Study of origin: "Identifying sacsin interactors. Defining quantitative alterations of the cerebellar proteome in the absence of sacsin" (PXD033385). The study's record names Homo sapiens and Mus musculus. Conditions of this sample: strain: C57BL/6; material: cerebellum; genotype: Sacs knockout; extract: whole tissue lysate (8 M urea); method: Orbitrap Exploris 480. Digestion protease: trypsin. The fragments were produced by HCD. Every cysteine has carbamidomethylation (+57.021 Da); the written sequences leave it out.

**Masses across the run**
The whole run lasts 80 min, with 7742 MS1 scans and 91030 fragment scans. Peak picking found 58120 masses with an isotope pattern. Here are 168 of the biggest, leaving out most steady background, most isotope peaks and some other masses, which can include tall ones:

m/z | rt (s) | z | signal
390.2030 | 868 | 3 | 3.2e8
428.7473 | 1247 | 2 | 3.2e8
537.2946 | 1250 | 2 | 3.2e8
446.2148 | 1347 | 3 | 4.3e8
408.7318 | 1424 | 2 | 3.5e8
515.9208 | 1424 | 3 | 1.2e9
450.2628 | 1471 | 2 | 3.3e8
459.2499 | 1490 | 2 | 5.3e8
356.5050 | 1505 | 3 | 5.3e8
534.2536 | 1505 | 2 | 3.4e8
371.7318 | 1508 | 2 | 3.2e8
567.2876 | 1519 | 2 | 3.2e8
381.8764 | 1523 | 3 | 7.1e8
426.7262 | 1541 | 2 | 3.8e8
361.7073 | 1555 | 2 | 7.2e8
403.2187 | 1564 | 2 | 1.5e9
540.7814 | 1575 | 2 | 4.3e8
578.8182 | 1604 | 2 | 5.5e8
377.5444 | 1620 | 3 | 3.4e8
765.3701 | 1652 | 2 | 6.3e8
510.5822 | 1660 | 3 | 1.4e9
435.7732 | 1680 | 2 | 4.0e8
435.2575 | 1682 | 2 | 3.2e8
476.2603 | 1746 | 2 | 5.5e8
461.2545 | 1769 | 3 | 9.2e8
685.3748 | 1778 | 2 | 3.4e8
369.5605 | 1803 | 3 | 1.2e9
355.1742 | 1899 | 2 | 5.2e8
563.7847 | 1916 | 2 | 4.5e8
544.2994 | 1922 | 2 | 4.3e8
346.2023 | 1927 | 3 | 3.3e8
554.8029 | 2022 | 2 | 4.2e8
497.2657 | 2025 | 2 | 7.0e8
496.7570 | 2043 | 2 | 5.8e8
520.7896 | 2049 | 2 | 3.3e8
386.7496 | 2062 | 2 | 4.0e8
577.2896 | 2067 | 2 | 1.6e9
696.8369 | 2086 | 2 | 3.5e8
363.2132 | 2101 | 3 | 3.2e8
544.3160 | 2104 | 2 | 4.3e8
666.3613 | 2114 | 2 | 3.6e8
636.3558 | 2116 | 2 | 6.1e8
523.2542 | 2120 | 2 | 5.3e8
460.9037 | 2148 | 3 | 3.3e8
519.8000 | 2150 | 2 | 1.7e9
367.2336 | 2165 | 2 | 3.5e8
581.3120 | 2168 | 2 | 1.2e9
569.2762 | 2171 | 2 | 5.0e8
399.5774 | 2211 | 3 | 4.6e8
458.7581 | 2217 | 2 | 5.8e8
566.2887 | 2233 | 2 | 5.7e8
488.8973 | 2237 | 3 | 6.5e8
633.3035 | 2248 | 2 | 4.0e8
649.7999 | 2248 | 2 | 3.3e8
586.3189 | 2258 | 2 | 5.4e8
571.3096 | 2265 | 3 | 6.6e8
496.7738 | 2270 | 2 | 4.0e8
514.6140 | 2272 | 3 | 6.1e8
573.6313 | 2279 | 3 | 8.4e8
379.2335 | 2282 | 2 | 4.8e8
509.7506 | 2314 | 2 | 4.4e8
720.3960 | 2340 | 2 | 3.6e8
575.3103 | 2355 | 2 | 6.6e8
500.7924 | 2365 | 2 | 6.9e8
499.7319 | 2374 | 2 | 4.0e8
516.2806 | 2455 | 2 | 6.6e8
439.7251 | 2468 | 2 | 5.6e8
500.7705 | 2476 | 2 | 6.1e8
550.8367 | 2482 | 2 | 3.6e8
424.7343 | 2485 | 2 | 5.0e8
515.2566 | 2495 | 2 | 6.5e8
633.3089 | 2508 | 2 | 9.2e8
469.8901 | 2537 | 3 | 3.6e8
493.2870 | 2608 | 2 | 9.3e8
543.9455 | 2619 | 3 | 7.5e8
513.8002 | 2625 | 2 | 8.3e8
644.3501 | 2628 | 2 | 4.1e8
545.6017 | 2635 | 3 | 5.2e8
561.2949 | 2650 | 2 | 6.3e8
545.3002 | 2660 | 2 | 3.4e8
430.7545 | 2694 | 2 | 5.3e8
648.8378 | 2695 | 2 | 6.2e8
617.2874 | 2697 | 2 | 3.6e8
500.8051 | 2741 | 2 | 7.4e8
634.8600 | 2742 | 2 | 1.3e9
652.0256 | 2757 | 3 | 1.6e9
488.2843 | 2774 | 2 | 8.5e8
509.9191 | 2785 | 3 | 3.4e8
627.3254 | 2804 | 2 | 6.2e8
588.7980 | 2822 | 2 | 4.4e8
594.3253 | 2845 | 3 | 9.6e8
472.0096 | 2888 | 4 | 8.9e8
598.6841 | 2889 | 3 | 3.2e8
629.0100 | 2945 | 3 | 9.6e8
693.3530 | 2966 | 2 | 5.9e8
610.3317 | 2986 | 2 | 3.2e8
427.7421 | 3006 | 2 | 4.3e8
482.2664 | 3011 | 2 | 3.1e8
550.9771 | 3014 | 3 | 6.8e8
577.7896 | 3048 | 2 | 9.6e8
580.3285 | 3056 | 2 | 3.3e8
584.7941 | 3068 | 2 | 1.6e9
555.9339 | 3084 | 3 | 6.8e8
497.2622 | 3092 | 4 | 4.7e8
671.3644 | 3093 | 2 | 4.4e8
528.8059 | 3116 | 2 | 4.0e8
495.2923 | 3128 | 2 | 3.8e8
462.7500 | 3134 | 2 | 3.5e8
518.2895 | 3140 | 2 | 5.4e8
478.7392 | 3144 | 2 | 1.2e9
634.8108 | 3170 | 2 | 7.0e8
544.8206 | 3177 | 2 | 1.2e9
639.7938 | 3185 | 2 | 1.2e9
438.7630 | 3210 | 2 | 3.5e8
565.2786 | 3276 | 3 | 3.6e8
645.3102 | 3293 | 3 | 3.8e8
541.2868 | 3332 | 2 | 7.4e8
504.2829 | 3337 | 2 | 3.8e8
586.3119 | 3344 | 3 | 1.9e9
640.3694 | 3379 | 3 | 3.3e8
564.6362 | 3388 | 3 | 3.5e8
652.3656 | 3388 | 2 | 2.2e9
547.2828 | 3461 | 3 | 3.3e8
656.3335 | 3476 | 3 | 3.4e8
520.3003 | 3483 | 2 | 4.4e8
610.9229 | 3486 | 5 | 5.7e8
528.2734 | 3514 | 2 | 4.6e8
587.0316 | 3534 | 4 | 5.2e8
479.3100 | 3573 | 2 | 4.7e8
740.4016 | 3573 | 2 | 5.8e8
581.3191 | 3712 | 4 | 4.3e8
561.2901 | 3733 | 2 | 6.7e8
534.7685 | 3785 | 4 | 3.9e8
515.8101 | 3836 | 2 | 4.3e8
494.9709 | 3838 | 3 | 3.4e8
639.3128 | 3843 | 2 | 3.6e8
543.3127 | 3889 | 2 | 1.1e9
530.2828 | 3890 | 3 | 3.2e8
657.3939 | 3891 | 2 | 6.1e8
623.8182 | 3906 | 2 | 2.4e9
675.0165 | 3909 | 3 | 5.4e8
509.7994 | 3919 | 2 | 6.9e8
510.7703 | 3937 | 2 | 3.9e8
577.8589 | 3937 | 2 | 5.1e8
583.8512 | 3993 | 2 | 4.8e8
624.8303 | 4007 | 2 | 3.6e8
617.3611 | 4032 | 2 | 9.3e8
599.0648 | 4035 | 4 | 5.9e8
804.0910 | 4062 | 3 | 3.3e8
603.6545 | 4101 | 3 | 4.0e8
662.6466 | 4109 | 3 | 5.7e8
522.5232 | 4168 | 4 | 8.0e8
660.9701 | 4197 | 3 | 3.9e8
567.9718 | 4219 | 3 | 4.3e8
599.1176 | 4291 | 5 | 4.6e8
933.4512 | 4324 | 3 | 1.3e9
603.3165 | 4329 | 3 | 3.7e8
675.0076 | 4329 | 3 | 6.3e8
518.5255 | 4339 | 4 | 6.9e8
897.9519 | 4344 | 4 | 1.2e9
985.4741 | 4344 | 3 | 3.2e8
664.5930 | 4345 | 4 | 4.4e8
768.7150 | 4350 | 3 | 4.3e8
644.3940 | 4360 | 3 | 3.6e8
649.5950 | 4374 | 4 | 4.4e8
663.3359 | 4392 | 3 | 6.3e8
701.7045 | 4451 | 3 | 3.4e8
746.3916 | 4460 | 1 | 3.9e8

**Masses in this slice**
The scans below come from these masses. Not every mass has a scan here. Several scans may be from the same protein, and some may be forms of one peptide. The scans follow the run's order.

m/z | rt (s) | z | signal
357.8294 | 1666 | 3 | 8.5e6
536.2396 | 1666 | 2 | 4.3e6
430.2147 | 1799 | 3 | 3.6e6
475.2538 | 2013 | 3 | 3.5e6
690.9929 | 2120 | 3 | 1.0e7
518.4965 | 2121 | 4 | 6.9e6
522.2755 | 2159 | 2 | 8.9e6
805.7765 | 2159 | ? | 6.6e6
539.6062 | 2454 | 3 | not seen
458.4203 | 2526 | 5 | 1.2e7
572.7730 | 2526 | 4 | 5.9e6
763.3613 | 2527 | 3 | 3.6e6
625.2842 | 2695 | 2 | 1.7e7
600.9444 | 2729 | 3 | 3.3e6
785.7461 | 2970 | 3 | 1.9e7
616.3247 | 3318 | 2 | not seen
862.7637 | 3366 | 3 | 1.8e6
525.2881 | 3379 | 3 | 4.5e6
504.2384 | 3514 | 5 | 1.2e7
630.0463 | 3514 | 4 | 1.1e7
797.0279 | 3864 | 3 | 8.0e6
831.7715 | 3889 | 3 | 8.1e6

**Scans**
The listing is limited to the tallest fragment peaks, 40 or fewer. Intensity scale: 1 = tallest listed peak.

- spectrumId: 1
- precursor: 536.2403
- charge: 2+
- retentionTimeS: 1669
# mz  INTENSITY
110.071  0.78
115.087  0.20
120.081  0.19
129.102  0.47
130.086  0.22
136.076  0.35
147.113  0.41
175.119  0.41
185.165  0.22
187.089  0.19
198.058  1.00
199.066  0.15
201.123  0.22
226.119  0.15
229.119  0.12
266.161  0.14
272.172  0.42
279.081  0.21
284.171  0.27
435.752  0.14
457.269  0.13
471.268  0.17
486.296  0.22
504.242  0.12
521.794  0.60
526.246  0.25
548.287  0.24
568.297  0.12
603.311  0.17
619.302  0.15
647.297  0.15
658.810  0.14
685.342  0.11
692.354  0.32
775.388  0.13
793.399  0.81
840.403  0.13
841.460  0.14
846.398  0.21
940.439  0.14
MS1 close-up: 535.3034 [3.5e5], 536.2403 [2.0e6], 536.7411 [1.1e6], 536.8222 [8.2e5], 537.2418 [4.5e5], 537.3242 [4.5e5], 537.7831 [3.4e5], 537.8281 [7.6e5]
Peak annotations: y1 = 147.11; y2 = 284.17; y6 = 692.35; y7 = 793.40; y8 = 940.44; b2 = 279.08; y1-H2O = 129.10; y1-NH3 = 130.09; y2-H2O = 266.16; y7-H2O = 775.39; p-CH4SO++ = 504.24; imm H = 110.07; imm F = 120.08
Matches:
  MM[Oxidation]TGGFFHK (85%)
  M[Oxidation]MTGGFFHK (15%)
The peaks do not settle the modification site.
Source protein: 4-aminobutyrate aminotransferase, mitochondrial (Abat, P61922)

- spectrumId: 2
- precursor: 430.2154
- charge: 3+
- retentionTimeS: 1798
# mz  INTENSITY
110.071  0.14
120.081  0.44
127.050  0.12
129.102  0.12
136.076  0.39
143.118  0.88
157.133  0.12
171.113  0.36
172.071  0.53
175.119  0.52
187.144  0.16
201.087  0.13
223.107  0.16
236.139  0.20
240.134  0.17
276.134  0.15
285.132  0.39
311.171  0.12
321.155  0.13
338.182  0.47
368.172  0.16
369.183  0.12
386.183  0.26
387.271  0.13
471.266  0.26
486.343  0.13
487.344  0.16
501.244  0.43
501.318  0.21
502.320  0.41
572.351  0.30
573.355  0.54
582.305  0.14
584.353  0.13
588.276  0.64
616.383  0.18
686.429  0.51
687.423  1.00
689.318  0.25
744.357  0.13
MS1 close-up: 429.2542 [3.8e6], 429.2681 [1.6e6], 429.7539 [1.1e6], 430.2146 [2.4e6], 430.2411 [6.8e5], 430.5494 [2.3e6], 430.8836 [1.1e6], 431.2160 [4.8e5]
Peak annotations: y1 = 175.12; y2 = 338.18; y3 = 501.24; y4 = 588.28; y5 = 689.32; b2 = 285.13; b3 = 386.18; y2-NH3 = 321.16; b3-H2O = 368.17; b5-H2O = 582.31; imm H = 110.07; imm F = 120.08; imm Y = 136.08
Matches:
  FHTITTSYYR (99%)
Source protein: Ras-related protein Rab-10 (Rab10, P61027)

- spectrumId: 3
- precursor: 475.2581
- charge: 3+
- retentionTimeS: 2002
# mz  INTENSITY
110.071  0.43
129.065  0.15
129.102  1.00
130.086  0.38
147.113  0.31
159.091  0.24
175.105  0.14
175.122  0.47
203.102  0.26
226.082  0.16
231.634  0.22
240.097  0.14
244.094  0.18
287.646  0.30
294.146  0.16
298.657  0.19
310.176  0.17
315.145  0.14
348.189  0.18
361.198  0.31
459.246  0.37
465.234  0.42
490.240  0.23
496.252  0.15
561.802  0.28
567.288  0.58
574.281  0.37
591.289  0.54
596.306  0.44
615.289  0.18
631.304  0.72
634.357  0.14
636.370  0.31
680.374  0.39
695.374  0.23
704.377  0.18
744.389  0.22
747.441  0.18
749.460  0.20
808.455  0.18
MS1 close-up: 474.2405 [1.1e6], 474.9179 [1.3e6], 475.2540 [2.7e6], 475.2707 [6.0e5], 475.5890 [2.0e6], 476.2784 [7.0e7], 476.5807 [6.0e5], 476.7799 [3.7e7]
Peak annotations: y1 = 147.11; y3 = 348.19; y5 = 574.28; y5++ = 287.65; y6 = 631.30; y7 = 744.39; b5 = 496.25; b6 = 567.29; b7 = 680.37; y1-H2O = 129.10; y1-NH3 = 130.09; imm H = 110.07
Matches:
  STHGLAILGPENSK (99%)
Source protein: Presequence protease, mitochondrial (Pitrm1, Q8K411)
Probable second peptide in the scan: DGKWQIVHFHR, 3+, precursor 474.92. Ions: y3 = 459.25; y4 = 596.31; b5 = 615.29; y5 = 695.37; y6 = 808.46

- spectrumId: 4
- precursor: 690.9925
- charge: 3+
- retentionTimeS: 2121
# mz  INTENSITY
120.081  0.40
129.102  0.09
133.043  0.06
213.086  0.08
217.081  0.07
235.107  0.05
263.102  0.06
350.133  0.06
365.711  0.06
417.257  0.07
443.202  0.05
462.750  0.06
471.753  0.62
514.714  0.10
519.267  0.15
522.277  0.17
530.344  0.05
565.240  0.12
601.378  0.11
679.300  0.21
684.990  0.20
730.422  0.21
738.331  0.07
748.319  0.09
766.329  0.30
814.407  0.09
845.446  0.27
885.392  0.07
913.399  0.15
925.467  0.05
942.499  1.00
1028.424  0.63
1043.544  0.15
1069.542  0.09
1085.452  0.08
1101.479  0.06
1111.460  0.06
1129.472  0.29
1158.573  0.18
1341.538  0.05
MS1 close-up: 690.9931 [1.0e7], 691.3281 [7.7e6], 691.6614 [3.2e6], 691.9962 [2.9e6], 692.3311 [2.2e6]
Peak annotations: y3 = 417.26; y4 = 530.34; y5 = 601.38; y6 = 730.42; y6++ = 365.71; y7 = 845.45; y8 = 942.50; y8++ = 471.75; y9 = 1043.54; y9++ = 522.28; y10 = 1158.57; b5 = 519.27; b6 = 679.30; b7 = 766.33; b8 = 913.40; b9 = 1028.42; b9++ = 514.71; b10 = 1129.47; b10++ = 565.24; b12 = 1341.54; y1-H2O = 129.10; y8-NH3 = 925.47; y8-H2O++ = 462.75; b7-H2O = 748.32; b10-H2O = 1111.46; a7 = 738.33; a10 = 1101.48; p-H2O+++ = 684.99; int(PD) = 213.09; int(DT) = 217.08; int(SF) = 235.11; int(FD) = 263.10; int(SFD) = 350.13; imm F = 120.08; imm C(cam) = 133.04
Matches:
  GRGTFCSFDTPDEAIRNK (99%)
Source protein: 4-aminobutyrate aminotransferase, mitochondrial (Abat, P61922)

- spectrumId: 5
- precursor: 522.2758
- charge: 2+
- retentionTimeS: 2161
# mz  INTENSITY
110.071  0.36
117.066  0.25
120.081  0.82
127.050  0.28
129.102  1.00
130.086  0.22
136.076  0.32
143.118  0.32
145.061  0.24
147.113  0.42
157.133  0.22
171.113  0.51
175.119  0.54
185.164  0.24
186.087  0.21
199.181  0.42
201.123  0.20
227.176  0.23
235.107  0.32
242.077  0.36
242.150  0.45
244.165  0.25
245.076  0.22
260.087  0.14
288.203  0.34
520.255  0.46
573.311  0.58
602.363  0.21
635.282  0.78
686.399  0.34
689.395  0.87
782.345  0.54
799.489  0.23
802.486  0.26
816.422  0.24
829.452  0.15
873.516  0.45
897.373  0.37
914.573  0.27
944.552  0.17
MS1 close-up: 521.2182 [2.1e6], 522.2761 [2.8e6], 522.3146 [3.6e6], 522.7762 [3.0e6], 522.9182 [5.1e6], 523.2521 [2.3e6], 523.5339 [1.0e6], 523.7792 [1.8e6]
Peak annotations: y1 = 175.12; y5 = 573.31; y6 = 686.40; y7 = 799.49; b2 = 245.08
Matches:
  EDLLNNVAR (90%)
Source protein: 4-aminobutyrate aminotransferase, mitochondrial (Abat, P61922)

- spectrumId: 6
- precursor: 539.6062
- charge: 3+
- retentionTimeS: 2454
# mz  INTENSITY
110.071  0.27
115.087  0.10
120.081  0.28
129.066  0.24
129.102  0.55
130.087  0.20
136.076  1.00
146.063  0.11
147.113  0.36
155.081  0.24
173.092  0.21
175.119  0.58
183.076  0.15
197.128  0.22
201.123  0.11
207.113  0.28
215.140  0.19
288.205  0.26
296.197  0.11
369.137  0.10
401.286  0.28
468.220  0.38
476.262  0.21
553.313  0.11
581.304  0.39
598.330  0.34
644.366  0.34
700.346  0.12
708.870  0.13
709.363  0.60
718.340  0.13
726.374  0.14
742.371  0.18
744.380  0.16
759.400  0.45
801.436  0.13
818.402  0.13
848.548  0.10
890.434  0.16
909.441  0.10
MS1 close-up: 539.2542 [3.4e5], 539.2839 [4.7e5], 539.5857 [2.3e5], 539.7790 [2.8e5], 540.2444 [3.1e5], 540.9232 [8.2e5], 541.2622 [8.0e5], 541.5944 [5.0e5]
Peak annotations: y1 = 175.12; y2 = 288.21; y3 = 401.29; y5 = 644.37; y6 = 759.40; y7 = 890.43; y11++ = 708.87; y12++ = 744.38; y6-NH3 = 742.37; y11-NH3++ = 700.35; b2-H2O = 183.08; b4-H2O = 468.22; b5-H2O = 581.30; b6-H2O = 709.36; a2 = 173.09
Matches:
  EAERLQMDNELLR (99%)
Source protein: Upstream stimulatory factor 2 (Usf2, Q64705)

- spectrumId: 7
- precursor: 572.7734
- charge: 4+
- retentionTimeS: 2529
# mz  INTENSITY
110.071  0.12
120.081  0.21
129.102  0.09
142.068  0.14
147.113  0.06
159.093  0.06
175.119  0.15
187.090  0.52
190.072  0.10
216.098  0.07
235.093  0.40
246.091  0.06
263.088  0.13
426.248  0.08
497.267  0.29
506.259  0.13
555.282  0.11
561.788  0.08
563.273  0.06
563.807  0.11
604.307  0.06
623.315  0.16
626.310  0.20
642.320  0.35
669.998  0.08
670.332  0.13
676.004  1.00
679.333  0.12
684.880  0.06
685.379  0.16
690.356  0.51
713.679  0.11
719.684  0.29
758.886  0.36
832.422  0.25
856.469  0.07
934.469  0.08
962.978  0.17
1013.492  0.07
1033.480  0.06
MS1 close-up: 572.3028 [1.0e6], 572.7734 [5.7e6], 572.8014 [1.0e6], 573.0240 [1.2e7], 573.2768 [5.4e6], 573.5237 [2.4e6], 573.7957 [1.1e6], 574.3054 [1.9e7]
Peak annotations: y1 = 175.12; y6 = 690.36; y8++ = 497.27; y9++ = 561.79; y10++ = 626.31; y12++ = 758.89; y12+++ = 506.26; y13++ = 832.42; y13+++ = 555.28; y14+++ = 604.31; y15++ = 934.47; y15+++ = 623.32; y16++ = 962.98; y16+++ = 642.32; y17++ = 1013.49; y17+++ = 676.00; y18+++ = 719.68; b2 = 263.09; a2 = 235.09; int(TGG) = 216.10; imm H = 110.07; imm F = 120.08
Matches:
  MMTGGFFHKEEFRPSAPYR (99%)
Source protein: 4-aminobutyrate aminotransferase, mitochondrial (Abat, P61922)

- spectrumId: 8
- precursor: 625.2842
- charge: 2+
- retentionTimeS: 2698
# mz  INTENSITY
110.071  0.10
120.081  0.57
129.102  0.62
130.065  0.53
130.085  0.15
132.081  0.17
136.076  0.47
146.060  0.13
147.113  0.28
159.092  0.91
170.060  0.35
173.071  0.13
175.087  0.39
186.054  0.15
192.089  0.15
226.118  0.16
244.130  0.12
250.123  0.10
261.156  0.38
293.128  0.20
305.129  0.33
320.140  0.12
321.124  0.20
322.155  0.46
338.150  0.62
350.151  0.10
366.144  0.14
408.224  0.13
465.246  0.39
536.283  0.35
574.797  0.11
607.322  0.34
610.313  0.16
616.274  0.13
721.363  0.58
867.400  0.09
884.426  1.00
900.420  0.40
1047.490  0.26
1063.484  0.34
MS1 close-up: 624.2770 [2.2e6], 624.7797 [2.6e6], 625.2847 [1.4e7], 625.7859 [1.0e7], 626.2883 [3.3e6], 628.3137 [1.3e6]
Peak annotations: y1 = 147.11; y2 = 261.16; y3 = 408.22; y4 = 465.25; y5 = 536.28; y6 = 607.32; y7 = 721.36; y8 = 884.43; y9 = 1047.49; b2 = 366.14; y1-H2O = 129.10; y1-NH3 = 130.09; y2-NH3 = 244.13; y8-NH3 = 867.40; a1 = 175.09; a2 = 338.15; p-H2O++ = 616.27; imm F = 120.08; imm Y = 136.08; imm W = 159.09
Matches:
  W[Oxidation]YYNAAGFNK (75%)
  none of these (25%)
Source protein: Cytochrome b-c1 complex subunit 7 (Uqcrb, Q9D855), if the peptide is right

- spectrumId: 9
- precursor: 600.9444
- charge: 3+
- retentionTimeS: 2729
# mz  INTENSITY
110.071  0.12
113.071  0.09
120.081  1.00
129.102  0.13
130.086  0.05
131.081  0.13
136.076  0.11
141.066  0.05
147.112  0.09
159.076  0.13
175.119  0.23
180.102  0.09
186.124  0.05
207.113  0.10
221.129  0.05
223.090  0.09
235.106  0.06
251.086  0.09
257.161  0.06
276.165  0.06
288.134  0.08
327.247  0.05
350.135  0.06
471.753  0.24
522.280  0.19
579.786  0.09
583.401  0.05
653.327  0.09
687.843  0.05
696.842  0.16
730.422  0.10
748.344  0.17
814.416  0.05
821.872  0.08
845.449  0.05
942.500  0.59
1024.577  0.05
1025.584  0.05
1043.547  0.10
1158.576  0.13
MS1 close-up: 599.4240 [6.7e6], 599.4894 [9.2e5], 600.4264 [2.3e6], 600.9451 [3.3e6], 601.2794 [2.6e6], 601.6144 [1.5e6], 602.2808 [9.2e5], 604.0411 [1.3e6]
Compared with scan 4, this peptide measures about 270.14 Da lighter. Recurring here: scan 4's y6, y7, y8, y8++, y9, y9++ and y10. Moved by the same mass: that scan's y3 to 147.11 (y1 here).
Peak annotations: y1 = 147.11; y2++ = 131.08; y6 = 730.42; y7 = 845.45; y8 = 942.50; y8++ = 471.75; y9 = 1043.55; y9++ = 522.28; y10 = 1158.58; y10++ = 579.79; y11++ = 653.33; y12++ = 696.84; y1-H2O = 129.10; y1-NH3 = 130.09; y4-NH3++ = 257.16; y12-H2O++ = 687.84; a2 = 221.13; int(SF-CO) = 207.11; int(SF) = 235.11; int(SFD) = 350.14; imm F = 120.08
Matches:
  TFCSFDTPDEAIRNK (99%)
Source protein: 4-aminobutyrate aminotransferase, mitochondrial (Abat, P61922)

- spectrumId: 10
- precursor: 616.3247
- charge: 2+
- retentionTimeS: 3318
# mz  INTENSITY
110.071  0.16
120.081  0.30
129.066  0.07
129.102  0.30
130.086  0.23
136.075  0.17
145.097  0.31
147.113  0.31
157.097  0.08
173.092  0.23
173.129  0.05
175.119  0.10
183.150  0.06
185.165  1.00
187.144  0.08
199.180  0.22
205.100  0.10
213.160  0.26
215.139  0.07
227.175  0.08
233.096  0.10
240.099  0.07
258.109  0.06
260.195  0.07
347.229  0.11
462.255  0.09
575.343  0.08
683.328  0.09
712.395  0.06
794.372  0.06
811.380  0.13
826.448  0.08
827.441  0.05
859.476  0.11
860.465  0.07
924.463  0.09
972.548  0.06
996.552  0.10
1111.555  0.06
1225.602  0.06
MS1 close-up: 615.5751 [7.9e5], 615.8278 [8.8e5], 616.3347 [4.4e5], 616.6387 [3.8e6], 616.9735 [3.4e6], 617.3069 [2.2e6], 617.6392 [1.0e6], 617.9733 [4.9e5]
Peak annotations: no ion series assigned
Matches: no confident match

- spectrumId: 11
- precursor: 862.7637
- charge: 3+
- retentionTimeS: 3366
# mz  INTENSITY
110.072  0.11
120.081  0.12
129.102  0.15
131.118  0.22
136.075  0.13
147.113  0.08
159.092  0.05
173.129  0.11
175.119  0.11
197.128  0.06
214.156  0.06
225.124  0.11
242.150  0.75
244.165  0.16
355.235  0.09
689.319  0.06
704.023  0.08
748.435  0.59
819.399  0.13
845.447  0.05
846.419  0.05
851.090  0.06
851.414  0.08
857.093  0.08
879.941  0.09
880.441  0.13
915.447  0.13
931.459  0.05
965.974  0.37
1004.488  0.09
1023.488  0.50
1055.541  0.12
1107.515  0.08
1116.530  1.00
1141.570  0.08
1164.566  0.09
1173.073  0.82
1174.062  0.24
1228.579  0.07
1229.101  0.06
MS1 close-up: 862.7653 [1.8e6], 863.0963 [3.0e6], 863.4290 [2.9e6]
Peak annotations: y1 = 175.12; y5 = 689.32; y8 = 1004.49; y9 = 1141.57; y13++ = 851.41; y14++ = 879.94; y15++ = 915.45; y16++ = 965.97; y17++ = 1023.49; y18++ = 1116.53; y19++ = 1173.07; b2 = 242.15; b3 = 355.24; y18-H2O++ = 1107.52; y19-NH3++ = 1164.57; y20-NH3++ = 1228.58; b2-NH3 = 225.12; a2 = 214.16; p-NH3+++ = 857.09; imm H = 110.07; imm F = 120.08; imm Y = 136.08; imm W = 159.09; y14++ M+1 = 880.44
Matches:
  LQIWDTAGQERFHTITTSYYR (99%)
Source protein: Ras-related protein Rab-10 (Rab10, P61027)

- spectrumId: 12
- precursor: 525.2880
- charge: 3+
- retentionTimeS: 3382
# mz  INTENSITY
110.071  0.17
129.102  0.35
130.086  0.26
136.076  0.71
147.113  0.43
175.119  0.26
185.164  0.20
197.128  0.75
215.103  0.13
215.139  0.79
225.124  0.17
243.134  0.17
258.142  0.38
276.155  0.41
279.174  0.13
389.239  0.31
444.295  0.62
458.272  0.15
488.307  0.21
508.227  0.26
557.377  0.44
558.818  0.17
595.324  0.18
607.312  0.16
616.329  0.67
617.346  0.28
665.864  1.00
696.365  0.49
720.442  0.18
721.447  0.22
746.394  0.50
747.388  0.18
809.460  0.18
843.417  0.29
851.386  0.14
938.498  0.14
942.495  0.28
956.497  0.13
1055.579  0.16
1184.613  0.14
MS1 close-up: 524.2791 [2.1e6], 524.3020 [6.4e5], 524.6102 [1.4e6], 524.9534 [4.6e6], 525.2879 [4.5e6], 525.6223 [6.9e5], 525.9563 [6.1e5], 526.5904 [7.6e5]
Peak annotations: y1 = 147.11; y2 = 276.16; y3 = 389.24; y4 = 488.31; y5 = 617.35; y6 = 746.39; y9++ = 558.82; y10++ = 616.33; y11++ = 665.86; b2 = 243.13; b8 = 956.50; b10 = 1184.61; y1-H2O = 129.10; y1-NH3 = 130.09; y2-H2O = 258.14; b2-H2O = 225.12; b5-H2O = 595.32; b6-H2O = 696.37; b8-H2O = 938.50; a2 = 215.14; int(VD) = 215.10
Matches:
  ELVDRTIEEVIEK via the M+1 peak (99%)
Source protein: Presequence protease, mitochondrial (Pitrm1, Q8K411)

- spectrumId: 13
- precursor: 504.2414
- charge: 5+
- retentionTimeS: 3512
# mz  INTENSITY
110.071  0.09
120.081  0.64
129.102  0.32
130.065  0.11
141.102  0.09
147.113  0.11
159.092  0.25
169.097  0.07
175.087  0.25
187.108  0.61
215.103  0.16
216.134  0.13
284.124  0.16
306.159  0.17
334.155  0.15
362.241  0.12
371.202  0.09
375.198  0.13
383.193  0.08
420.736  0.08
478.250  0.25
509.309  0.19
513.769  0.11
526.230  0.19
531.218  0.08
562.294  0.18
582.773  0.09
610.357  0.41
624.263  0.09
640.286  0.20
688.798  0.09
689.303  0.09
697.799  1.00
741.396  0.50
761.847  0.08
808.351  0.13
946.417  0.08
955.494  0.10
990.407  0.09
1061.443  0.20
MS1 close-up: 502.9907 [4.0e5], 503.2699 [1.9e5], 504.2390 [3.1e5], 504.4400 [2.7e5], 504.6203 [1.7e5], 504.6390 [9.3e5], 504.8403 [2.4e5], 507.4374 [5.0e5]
Peak annotations: y1 = 147.11; y3 = 362.24; y4 = 509.31; y5 = 610.36; y6 = 741.40; y6++ = 371.20; y7++ = 420.74; y8 = 955.49; y8++ = 478.25; y9++ = 513.77; y10++ = 562.29; y10+++ = 375.20; b2 = 334.16; b6 = 808.35; b8++ = 526.23; b9++ = 582.77; b10++ = 640.29; b11++ = 697.80; y1-H2O = 129.10; b11-H2O++ = 688.80; a2 = 306.16; int(PA-CO) = 141.10; int(PA) = 169.10; int(DV-CO) = 187.11; int(DV) = 215.10; int(SK) = 216.13; int(DPA) = 284.12; int(PADV) = 383.19; imm H = 110.07; imm F = 120.08; imm W = 159.09; b11-H2O++ M+1 = 689.30
Matches:
  FWAHEHWGLDDPADVMTFSKK (90%)
Source protein: 4-aminobutyrate aminotransferase, mitochondrial (Abat, P61922)

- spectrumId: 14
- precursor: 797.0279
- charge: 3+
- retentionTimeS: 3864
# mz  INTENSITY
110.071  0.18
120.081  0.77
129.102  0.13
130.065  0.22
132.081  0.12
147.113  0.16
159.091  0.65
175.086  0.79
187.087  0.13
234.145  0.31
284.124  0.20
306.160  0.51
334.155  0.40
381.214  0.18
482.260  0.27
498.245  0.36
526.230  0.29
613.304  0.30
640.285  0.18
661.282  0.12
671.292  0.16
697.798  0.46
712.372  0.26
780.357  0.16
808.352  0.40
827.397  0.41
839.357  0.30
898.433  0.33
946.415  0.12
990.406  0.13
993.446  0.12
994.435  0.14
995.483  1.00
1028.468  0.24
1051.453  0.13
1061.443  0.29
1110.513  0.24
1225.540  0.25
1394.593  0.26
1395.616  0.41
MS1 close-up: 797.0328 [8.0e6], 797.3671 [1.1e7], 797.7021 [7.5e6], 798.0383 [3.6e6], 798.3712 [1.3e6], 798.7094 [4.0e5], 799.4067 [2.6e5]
Relative to scan 13, this peptide measures about 128.11 Da lighter. The peaks in common include that scan's b2, b6, b8++, b10++, b11++ and y1. Moved by the same mass, divided by the ion's charge: that scan's y5 to 482.26 (y4 here), y8 to 827.40 (y7 here), y10++ to 498.25 (y9++ here).
Peak annotations: y1 = 147.11; y2 = 234.15; y3 = 381.21; y4 = 482.26; y5 = 613.30; y6 = 712.37; y7 = 827.40; y8 = 898.43; y9 = 995.48; y9++ = 498.25; y10 = 1110.51; y11 = 1225.54; y18++ = 1028.47; b2 = 334.16; b5 = 671.29; b6 = 808.35; b7 = 994.44; b8 = 1051.45; b8++ = 526.23; b10++ = 640.29; b11 = 1394.59; b11++ = 697.80; b14++ = 839.36; y1-H2O = 129.10; a2 = 306.16; a6 = 780.36; int(DPA) = 284.12; imm H = 110.07; imm F = 120.08; imm W = 159.09
Matches:
  FWAHEHWGLDDPADVMTFSK (99%)
Source protein: 4-aminobutyrate aminotransferase, mitochondrial (Abat, P61922)

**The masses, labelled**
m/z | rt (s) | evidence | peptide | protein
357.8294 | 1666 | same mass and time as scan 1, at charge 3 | MM[Oxidation]TGGFFHK (site uncertain) | Abat
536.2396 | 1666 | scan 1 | MM[Oxidation]TGGFFHK (site uncertain) | Abat
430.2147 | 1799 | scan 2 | FHTITTSYYR | Rab10
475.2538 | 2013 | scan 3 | STHGLAILGPENSK | Pitrm1
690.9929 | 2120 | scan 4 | GRGTFCSFDTPDEAIRNK | Abat
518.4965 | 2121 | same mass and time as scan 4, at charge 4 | GRGTFCSFDTPDEAIRNK | Abat
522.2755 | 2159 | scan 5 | EDLLNNVAR | Abat
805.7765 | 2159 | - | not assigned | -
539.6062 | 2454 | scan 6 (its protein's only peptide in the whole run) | EAERLQMDNELLR | Usf2 (rests on one peptide)
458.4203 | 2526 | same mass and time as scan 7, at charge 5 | MMTGGFFHKEEFRPSAPYR | Abat
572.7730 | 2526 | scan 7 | MMTGGFFHKEEFRPSAPYR | Abat
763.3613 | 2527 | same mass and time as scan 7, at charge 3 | MMTGGFFHKEEFRPSAPYR | Abat
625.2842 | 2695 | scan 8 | W[Oxidation]YYNAAGFNK (uncertain) | Uqcrb, if the peptide is right
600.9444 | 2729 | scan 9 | TFCSFDTPDEAIRNK | Abat
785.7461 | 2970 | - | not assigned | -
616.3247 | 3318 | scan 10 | not assigned | -
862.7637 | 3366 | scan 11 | LQIWDTAGQERFHTITTSYYR | Rab10
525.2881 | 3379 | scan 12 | ELVDRTIEEVIEK via the M+1 peak | Pitrm1
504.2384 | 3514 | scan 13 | FWAHEHWGLDDPADVMTFSKK | Abat
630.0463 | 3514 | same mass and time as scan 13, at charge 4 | FWAHEHWGLDDPADVMTFSKK | Abat
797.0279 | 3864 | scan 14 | FWAHEHWGLDDPADVMTFSK | Abat
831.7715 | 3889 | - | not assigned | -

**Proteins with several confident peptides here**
- Scans 1, 4, 5, 7, 9, 13 and 14: 7 peptides of 4-aminobutyrate aminotransferase, mitochondrial (Abat, P61922). These scans cover residues 338-377, 402-410 and 435-452 of its 500 residues.
- Scans 2 and 11: 2 peptides of Ras-related protein Rab-10 (Rab10, P61027). These scans cover residues 60-80 of its 200 residues.
- Scans 3 and 12: 2 peptides of Presequence protease, mitochondrial (Pitrm1, Q8K411). These scans cover residues 406-418 and 1013-1026 of its 1036 residues.